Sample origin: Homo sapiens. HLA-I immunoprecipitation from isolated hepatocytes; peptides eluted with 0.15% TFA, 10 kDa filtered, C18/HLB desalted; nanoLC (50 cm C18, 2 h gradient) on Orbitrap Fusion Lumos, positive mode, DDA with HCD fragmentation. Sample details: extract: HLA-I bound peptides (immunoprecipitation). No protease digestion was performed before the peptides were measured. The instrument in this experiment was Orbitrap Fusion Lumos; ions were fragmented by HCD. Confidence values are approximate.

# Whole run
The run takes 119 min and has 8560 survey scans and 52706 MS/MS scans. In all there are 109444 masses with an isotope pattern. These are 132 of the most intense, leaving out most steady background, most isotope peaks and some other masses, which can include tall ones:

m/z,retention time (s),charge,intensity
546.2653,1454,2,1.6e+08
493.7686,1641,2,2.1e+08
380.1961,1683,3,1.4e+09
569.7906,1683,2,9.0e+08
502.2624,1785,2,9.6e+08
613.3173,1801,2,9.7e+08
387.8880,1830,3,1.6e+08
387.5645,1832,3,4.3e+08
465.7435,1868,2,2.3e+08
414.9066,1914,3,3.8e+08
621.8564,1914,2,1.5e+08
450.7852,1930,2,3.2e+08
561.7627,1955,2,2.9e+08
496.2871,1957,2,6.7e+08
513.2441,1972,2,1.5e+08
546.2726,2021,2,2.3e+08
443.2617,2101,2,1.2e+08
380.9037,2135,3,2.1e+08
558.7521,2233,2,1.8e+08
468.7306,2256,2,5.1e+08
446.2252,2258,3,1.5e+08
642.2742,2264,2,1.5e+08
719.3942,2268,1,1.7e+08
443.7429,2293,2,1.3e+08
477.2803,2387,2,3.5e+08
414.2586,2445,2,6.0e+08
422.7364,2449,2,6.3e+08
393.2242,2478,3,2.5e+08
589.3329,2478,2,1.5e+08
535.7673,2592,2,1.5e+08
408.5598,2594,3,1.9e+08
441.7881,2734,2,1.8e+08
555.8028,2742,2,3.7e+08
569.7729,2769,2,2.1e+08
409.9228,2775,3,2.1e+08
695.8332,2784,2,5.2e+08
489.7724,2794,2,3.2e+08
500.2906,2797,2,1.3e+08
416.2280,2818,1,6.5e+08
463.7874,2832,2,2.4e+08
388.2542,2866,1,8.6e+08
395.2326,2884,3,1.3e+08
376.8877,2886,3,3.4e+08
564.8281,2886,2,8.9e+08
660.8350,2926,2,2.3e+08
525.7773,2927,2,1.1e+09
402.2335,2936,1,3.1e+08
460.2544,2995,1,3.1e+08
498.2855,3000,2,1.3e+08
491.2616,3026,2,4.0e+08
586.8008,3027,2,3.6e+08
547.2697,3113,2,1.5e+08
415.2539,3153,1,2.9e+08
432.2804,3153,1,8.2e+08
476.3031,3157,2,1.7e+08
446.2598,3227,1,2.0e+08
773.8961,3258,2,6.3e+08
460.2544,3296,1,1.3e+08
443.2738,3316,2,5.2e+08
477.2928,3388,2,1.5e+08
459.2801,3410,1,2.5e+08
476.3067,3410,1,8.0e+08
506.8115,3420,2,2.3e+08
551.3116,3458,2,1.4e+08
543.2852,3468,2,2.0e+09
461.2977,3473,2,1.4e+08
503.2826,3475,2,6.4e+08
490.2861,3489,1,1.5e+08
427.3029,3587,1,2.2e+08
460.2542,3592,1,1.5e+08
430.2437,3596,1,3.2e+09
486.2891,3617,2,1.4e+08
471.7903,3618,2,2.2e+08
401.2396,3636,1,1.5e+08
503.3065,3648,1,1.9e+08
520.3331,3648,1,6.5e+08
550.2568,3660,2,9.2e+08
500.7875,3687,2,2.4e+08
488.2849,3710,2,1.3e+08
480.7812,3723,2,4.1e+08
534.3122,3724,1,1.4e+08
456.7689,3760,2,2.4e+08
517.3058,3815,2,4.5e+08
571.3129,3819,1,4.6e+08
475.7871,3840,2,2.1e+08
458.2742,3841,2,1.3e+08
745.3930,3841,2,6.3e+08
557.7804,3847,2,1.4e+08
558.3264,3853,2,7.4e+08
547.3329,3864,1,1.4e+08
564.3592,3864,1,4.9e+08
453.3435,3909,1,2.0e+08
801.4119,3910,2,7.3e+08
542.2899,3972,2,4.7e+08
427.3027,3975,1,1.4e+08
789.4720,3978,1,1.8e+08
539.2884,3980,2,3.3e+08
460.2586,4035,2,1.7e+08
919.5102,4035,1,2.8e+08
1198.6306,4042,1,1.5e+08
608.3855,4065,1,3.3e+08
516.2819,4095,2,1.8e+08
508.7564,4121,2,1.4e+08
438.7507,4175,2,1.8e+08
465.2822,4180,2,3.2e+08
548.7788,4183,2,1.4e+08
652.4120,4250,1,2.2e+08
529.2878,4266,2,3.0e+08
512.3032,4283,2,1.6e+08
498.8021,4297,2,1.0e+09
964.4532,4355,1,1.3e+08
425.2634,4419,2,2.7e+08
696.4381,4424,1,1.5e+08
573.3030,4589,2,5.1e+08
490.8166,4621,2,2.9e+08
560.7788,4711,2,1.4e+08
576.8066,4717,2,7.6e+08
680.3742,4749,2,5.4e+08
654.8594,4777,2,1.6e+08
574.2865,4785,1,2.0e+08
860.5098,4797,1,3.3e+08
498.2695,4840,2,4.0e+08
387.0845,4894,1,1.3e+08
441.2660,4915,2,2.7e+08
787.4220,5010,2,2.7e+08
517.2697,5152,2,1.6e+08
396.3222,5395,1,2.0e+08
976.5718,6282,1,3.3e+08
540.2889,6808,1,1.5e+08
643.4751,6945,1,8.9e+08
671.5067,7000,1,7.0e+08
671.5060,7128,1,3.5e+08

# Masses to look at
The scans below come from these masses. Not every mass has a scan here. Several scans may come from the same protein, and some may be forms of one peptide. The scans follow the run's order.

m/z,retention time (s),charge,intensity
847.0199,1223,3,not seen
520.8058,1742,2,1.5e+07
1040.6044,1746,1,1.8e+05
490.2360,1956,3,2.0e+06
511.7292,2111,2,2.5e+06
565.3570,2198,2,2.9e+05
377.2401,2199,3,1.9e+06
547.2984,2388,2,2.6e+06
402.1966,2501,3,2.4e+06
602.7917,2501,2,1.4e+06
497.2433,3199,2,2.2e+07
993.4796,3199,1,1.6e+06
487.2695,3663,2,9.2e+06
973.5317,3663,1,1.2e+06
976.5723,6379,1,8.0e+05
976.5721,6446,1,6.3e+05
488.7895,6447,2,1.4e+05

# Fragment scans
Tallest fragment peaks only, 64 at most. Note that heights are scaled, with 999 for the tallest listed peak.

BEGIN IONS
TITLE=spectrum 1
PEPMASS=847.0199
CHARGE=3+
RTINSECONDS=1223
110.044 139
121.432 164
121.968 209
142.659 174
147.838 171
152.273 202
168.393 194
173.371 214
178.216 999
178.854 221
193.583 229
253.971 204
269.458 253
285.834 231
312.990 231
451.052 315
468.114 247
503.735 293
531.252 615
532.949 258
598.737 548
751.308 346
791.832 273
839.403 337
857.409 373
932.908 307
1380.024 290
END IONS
What each peak is: -
Call: no reliable match

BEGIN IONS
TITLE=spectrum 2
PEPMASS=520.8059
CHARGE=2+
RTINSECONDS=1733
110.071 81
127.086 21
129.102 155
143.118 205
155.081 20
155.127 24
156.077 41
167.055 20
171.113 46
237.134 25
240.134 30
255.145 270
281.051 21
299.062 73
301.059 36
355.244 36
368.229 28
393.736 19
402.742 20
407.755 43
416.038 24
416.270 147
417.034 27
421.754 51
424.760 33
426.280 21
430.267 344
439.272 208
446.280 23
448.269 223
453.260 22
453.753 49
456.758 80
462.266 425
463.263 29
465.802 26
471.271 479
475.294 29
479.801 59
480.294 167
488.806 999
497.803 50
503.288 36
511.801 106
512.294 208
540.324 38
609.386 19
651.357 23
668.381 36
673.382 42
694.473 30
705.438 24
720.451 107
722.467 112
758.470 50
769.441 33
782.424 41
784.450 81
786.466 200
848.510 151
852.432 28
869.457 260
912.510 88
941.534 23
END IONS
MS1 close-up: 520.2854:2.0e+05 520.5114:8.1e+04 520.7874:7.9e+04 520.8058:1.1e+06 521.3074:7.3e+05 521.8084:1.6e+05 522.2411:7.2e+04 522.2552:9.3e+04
What each peak is: 255.15 [y2] | 368.23 [y3] | 784.45 [y6] | 912.51 [y7] | 456.76 [y7++] | 673.38 [b5] | 786.47 [b6] | 393.74 [b6++] | 462.27 [b7++] | 237.13 [y2-H2O] | 720.45 [y6-CH4SO] | 848.51 [y7-CH4SO] | 424.76 [y7-CH4SO++] | 240.13 [b2-NH3] | 609.39 [b5-CH4SO] | 722.47 [b6-CH4SO] | 769.44 [b6-NH3] | 453.26 [b7-H2O++] | 453.75 [b7-NH3++] | 758.47 [a6] | 488.81 [precursor-CH4SO++] | 511.80 [precursor-H2O++] | 512.29 [precursor-NH3++] | 110.07 [Imm-H]
Call: KQM(ox)RILHV (confident)
From: Guanine nucleotide-binding protein G(s) subunit alpha isoforms short (GNAS, P63092) (or a close relative)

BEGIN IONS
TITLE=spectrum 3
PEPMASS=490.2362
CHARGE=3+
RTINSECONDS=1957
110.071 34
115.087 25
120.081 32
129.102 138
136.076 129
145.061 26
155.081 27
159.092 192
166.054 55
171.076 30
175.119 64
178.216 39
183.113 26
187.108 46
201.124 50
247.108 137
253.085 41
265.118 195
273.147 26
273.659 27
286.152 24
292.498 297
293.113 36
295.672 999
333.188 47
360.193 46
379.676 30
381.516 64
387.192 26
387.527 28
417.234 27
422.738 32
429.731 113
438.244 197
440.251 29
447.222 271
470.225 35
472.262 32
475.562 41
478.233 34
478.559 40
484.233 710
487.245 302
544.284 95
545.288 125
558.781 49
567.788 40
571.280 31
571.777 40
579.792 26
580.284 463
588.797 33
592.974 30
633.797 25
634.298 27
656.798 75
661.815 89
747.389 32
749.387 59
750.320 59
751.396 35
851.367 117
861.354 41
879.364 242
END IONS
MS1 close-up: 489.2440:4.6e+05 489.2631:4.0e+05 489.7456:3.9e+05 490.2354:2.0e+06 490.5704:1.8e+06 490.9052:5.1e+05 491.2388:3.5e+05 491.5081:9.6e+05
What each peak is: 175.12 [y1] | 333.19 [y3] | 295.67 [y5++] | 360.19 [y6++] | 438.24 [y7++] | 588.80 [y9++] | 447.22 [y10+++] | 293.11 [b2] | 750.32 [b5] | 879.36 [b6] | 472.26 [y4-NH3] | 429.73 [y7-NH3++] | 487.25 [y8-NH3++] | 579.79 [y9-H2O++] | 580.28 [y9-NH3++] | 661.82 [y10-NH3++] | 861.35 [b6-H2O] | 265.12 [a2] | 851.37 [a6] | 484.23 [precursor-H2O+++] | 286.15 [internal RE] | 136.08 [Imm-Y] | 159.09 [Imm-W]
Call: EYWDRETRSAR (confident)
From: HLA class I histocompatibility antigen, alpha chain E (HLA-E, P13747)

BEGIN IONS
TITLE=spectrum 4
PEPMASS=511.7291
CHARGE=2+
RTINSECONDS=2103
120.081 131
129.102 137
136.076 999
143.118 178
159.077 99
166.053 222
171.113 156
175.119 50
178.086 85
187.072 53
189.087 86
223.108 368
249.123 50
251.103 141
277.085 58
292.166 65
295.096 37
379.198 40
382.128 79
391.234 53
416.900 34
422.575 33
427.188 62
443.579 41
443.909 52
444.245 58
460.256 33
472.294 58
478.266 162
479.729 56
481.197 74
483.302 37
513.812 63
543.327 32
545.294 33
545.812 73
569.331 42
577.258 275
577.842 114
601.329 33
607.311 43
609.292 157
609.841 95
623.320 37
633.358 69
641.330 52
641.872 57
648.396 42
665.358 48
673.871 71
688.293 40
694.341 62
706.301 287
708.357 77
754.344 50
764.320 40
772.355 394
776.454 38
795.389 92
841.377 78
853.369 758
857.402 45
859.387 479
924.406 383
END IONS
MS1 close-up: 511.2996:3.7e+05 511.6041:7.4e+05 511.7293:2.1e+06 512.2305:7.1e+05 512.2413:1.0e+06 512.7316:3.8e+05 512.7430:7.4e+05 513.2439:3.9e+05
What each peak is: 166.05 [y1] | 295.10 [y2] | 382.13 [y3] | 481.20 [y4] | 609.29 [y5] | 772.36 [y6] | 859.39 [y7] | 251.10 [b2] | 641.33 [b5] | 857.40 [b7] | 277.09 [y2-H2O] | 545.29 [y5-CH4SO] | 708.36 [y6-CH4SO] | 754.34 [y6-H2O] | 795.39 [y7-CH4SO] | 841.38 [y7-H2O] | 623.32 [b5-H2O] | 223.11 [a2] | 479.73 [precursor-CH4SO++] | 292.17 [internal YK] | 379.20 [internal SYK] | 391.23 [internal YKV] | 444.25 [internal KVSE] | 478.27 [internal SYKV] | 136.08 [Imm-Y]
Call: YSYKVSEM(ox) (confident)
From: Ficolin-2 (FCN2, Q15485) (or a close relative)

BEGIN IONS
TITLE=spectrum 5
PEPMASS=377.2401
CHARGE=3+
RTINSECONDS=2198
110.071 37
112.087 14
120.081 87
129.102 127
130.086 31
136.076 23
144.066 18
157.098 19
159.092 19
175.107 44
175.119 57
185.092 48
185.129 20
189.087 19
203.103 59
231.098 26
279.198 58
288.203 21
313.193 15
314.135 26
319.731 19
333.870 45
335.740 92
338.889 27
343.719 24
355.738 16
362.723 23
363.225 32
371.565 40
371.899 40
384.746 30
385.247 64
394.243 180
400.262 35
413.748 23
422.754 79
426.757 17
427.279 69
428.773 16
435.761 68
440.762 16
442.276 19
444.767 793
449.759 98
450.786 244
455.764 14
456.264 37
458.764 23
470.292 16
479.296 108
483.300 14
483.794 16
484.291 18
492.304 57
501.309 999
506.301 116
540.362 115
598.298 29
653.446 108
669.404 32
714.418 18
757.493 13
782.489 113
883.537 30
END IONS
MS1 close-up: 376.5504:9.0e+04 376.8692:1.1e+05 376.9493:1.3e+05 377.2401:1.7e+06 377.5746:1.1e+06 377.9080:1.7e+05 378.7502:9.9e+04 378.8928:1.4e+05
What each peak is: 288.20 [y2] | 279.20 [y4++] | 335.74 [y5++] | 400.26 [y6++] | 450.79 [y7++] | 501.31 [y8++] | 427.28 [y3-NH3] | 540.36 [y4-NH3] | 653.45 [y5-NH3] | 782.49 [y6-NH3] | 883.54 [y7-NH3] | 442.28 [y7-NH3++] | 492.30 [y8-H2O++] | 157.10 [b3-H2O++] | 371.57 [precursor-NH3+++] | 175.11 [internal TT-CO] | 185.09 [internal TT-H2O] | 203.10 [internal TT] | 231.10 [internal TE] | 112.09 [Imm-R-NH3] | 371.90 [precursor-NH3+++ iso1]
Call: KTTELIRRI (confident)
From: Transcription factor A, mitochondrial (TFAM, Q00059)

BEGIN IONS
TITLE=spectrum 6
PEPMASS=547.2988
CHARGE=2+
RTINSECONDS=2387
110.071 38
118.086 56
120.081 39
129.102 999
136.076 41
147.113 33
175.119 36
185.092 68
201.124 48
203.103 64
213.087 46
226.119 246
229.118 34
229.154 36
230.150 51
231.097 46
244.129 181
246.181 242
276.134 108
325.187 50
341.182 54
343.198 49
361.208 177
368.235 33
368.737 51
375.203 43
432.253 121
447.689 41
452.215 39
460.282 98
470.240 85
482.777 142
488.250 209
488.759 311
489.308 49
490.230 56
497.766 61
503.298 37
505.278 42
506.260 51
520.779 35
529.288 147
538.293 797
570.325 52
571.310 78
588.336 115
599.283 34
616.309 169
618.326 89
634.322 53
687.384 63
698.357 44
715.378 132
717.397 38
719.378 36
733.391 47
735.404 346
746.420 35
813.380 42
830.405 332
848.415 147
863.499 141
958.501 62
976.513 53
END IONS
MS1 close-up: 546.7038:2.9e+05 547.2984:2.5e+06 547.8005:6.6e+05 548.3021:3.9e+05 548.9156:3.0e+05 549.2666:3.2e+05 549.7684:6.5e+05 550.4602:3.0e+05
What each peak is: 118.09 [y1] | 246.18 [y2] | 361.21 [y3] | 460.28 [y4] | 588.34 [y5] | 735.40 [y6] | 863.50 [y7] | 432.25 [y7++] | 482.78 [y8++] | 231.10 [b2] | 506.26 [b4] | 634.32 [b5] | 733.39 [b6] | 848.42 [b7] | 976.51 [b8] | 488.76 [b8++] | 229.15 [y2-NH3] | 343.20 [y3-H2O] | 570.33 [y5-H2O] | 571.31 [y5-NH3] | 717.40 [y6-H2O] | 213.09 [b2-H2O] | 341.18 [b3-H2O] | 488.25 [b4-H2O] | 616.31 [b5-H2O] | 715.38 [b6-H2O] | 830.41 [b7-H2O] | 958.50 [b8-H2O] | 203.10 [a2] | 538.29 [precursor-H2O++] | 230.15 [internal TK] | 244.13 [internal DK] | 276.13 [internal FQ] | 375.20 [internal FQV] | 490.23 [internal FQVD] | 503.30 [internal KFQV] | 505.28 [internal TKFQ] | 120.08 [Imm-F]
Call: ETKFQVDKV (confident)
From: Guanine nucleotide-binding protein G(s) subunit alpha isoforms short (GNAS, P63092)

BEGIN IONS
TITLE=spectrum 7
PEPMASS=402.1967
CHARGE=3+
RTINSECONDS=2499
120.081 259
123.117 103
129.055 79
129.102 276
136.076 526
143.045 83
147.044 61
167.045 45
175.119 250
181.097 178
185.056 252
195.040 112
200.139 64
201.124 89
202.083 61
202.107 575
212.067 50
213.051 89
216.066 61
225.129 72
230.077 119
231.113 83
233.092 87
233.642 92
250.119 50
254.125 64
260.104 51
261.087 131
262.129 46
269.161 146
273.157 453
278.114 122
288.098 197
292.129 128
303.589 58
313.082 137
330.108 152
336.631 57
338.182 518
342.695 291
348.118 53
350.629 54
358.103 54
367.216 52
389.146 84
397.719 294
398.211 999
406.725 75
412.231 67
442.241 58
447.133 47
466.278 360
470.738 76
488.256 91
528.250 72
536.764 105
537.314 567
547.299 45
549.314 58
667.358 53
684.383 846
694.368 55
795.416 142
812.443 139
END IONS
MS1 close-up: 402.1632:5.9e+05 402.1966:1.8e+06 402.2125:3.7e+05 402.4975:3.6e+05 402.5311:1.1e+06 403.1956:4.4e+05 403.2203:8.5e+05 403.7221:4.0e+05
What each peak is: 175.12 [y1] | 338.18 [y2] | 466.28 [y3] | 233.64 [y3++] | 537.31 [y4] | 269.16 [y4++] | 684.38 [y5] | 342.70 [y5++] | 812.44 [y6] | 406.73 [y6++] | 488.26 [y7++] | 230.08 [b2] | 225.13 [y3-NH3++] | 667.36 [y5-NH3] | 795.42 [y6-NH3] | 398.21 [y6-NH3++] | 536.76 [y8-NH3++] | 212.07 [b2-H2O] | 213.05 [b2-NH3] | 202.08 [a2] | 200.14 [internal AK] | 250.12 [internal NY-CO] | 278.11 [internal NY] | 292.13 [internal YQ] | 120.08 [Imm-F] | 136.08 [Imm-Y]
Call: DNYQFAKYR (confident)
From: Ficolin-2 (FCN2, Q15485)

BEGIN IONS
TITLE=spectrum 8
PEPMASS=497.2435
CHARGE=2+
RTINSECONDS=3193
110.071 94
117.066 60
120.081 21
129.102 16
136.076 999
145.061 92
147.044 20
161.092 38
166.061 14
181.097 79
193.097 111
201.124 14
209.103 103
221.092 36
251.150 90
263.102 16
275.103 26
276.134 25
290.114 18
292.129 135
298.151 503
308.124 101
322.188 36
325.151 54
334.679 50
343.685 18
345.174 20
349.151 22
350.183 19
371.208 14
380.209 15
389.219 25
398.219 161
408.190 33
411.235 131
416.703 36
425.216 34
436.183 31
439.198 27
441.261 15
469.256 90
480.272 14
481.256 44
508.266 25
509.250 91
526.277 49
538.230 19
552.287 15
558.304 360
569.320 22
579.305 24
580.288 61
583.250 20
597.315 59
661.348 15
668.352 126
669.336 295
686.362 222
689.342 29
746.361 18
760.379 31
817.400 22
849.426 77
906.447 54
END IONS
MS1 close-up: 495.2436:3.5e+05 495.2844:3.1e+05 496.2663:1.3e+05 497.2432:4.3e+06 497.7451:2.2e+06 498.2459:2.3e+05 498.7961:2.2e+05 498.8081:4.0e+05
What each peak is: 161.09 [y2] | 298.15 [y3] | 411.24 [y4] | 558.30 [y5] | 686.36 [y6] | 343.69 [y6++] | 849.43 [y7] | 425.22 [y7++] | 906.45 [y8] | 145.06 [b2] | 308.12 [b3] | 436.18 [b4] | 583.25 [b5] | 669.34 [y6-NH3] | 416.70 [y7-NH3++] | 290.11 [b3-H2O] | 117.07 [a2] | 408.19 [a4] | 193.10 [internal GY-CO] | 209.10 [internal HA] | 221.09 [internal GY] | 251.15 [internal IH] | 276.13 [internal QF] | 292.13 [internal YQ] | 322.19 [internal IHA] | 349.15 [internal GYQ] | 389.22 [internal QFI] | 398.22 [internal FIH] | 439.20 [internal YQF] | 469.26 [internal FIHA] | 526.28 [internal QFIH] | 110.07 [Imm-H] | 120.08 [Imm-F] | 136.08 [Imm-Y]
Call: SGYQFIHAA (confident)
From: Aryl hydrocarbon receptor (AHR, P35869)

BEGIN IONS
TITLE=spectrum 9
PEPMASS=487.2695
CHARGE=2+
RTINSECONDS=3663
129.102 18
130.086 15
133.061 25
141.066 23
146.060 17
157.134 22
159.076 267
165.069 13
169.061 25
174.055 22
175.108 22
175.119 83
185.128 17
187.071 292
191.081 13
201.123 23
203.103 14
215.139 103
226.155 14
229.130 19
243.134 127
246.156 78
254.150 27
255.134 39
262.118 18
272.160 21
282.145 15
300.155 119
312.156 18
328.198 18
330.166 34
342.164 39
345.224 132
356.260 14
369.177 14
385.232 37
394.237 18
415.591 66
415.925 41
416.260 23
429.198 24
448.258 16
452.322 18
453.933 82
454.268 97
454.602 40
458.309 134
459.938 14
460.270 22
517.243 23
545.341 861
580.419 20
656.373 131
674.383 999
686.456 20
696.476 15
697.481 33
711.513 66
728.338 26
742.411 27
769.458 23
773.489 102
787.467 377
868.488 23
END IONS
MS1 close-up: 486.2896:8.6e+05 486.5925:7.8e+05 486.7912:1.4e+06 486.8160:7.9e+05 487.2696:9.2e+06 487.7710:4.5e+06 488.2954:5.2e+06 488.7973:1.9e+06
What each peak is: 175.12 [y1] | 246.16 [y2] | 345.22 [y3] | 458.31 [y4] | 545.34 [y5] | 674.38 [y6] | 787.47 [y7] | 394.24 [y7++] | 187.07 [b2] | 300.16 [b3] | 429.20 [b4] | 229.13 [y2-NH3] | 328.20 [y3-NH3] | 656.37 [y6-H2O] | 769.46 [y7-H2O] | 385.23 [y7-H2O++] | 169.06 [b2-H2O] | 282.15 [b3-H2O] | 159.08 [a2] | 272.16 [a3] | 157.13 [internal AL-CO] | 185.13 [internal AL] | 201.12 [internal SL] | 215.14 [internal LE-CO] | 243.13 [internal LE] | 312.16 [internal LES-H2O] | 330.17 [internal LES]
Call: DALESLVAR (confident)
From: Ubiquitin carboxyl-terminal hydrolase 10 (USP10, Q14694)

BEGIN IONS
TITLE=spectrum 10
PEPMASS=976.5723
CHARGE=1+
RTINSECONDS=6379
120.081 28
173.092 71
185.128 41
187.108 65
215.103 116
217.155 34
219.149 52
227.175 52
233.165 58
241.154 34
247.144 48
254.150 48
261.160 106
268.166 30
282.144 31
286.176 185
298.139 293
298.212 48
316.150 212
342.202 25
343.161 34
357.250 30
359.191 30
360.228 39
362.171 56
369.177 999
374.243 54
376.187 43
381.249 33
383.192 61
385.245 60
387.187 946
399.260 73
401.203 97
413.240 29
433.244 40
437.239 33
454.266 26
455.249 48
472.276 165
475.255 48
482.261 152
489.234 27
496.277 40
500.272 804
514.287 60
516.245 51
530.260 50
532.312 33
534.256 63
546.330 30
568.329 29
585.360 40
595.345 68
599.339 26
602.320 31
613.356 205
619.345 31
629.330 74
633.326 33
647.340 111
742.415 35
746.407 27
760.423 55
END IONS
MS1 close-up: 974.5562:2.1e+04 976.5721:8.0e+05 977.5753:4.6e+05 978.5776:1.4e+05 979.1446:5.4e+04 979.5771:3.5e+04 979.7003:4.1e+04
What each peak is: 217.16 [y2] | 215.10 [b2] | 316.15 [b3] | 387.19 [b4] | 500.27 [b5] | 613.36 [b6] | 760.42 [b7] | 369.18 [b4-H2O] | 482.26 [b5-H2O] | 595.35 [b6-H2O] | 742.42 [b7-H2O] | 187.11 [a2] | 359.19 [a4] | 472.28 [a5] | 585.36 [a6] | 173.09 [internal TA] | 185.13 [internal AI] | 219.15 [internal FV-CO] | 227.18 [internal II] | 233.17 [internal IF-CO] | 247.14 [internal FV] | 261.16 [internal IF] | 268.17 [internal TAI-H2O] | 286.18 [internal TAI] | 298.21 [internal AII] | 360.23 [internal IFV] | 374.24 [internal IIF] | 385.25 [internal VTAI] | 399.26 [internal TAII] | 120.08 [Imm-F]
Call: DVTAIIFVV (confident)
From: Guanine nucleotide-binding protein G(s) subunit alpha isoforms short (GNAS, P63092)

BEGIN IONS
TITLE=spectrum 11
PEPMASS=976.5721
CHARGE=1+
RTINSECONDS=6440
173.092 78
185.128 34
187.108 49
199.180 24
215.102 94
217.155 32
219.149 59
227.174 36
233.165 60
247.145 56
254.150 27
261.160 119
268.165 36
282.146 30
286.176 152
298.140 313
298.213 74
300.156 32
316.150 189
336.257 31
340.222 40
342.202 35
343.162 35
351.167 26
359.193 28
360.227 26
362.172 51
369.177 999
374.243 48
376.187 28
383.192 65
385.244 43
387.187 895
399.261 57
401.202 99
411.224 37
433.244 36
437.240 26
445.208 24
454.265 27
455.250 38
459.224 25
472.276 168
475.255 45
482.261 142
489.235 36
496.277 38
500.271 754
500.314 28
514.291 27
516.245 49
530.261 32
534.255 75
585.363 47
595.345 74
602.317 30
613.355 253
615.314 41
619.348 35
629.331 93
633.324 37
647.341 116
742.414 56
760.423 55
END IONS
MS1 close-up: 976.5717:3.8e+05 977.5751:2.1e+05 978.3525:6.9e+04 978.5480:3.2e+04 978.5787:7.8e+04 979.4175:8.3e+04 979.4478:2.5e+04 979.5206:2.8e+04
Same precursor as scan 10. Recurring here: scan 10's b2, b3, b4, b5, b6, b7 and y2.
What each peak is: 217.16 [y2] | 215.10 [b2] | 316.15 [b3] | 387.19 [b4] | 500.27 [b5] | 613.36 [b6] | 760.42 [b7] | 369.18 [b4-H2O] | 482.26 [b5-H2O] | 595.35 [b6-H2O] | 742.41 [b7-H2O] | 187.11 [a2] | 359.19 [a4] | 472.28 [a5] | 585.36 [a6] | 173.09 [internal TA] | 185.13 [internal AI] | 199.18 [internal II-CO] | 219.15 [internal FV-CO] | 227.17 [internal II] | 233.17 [internal IF-CO] | 247.15 [internal FV] | 261.16 [internal IF] | 268.17 [internal TAI-H2O] | 286.18 [internal TAI] | 298.21 [internal AII] | 360.23 [internal IFV] | 374.24 [internal IIF] | 385.24 [internal VTAI] | 399.26 [internal TAII]
Call: DVTAIIFVV (confident)
From: Guanine nucleotide-binding protein G(s) subunit alpha isoforms short (GNAS, P63092)

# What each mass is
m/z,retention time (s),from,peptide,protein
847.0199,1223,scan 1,unassigned,-
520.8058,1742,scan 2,KQM(ox)RILHV,GNAS (or a close relative)
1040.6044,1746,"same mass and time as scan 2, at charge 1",KQM(ox)RILHV,GNAS (or a close relative)
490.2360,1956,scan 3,EYWDRETRSAR,HLA-E
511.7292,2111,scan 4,YSYKVSEM(ox),FCN2 (or a close relative)
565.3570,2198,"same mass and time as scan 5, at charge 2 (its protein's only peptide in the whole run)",KTTELIRRI,TFAM (rests on one peptide)
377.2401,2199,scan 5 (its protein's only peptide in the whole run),KTTELIRRI,TFAM (rests on one peptide)
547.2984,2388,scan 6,ETKFQVDKV,GNAS
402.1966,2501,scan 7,DNYQFAKYR,FCN2
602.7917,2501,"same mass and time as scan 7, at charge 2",DNYQFAKYR,FCN2
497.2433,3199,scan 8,SGYQFIHAA,AHR
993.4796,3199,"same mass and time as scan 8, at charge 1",SGYQFIHAA,AHR
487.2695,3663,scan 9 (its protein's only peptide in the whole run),DALESLVAR,USP10 (rests on one peptide)
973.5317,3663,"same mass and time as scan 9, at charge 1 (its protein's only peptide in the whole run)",DALESLVAR,USP10 (rests on one peptide)
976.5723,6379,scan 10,DVTAIIFVV,GNAS
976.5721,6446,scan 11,DVTAIIFVV,GNAS
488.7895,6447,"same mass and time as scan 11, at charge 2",DVTAIIFVV,GNAS

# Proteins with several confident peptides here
- Scans 2, 6, 10 and 11: 3 peptides of Guanine nucleotide-binding protein G(s) subunit alpha isoforms short (GNAS, P63092). These scans cover residues 58-65, 209-217 and 240-248 of its 394 residues. 1 of the peptides could also come from a close relative.
- Scans 4 and 7: 2 peptides of Ficolin-2 (FCN2, Q15485). These scans cover residues 200-208 and 301-308 of its 313 residues. 1 of the peptides could also come from a close relative.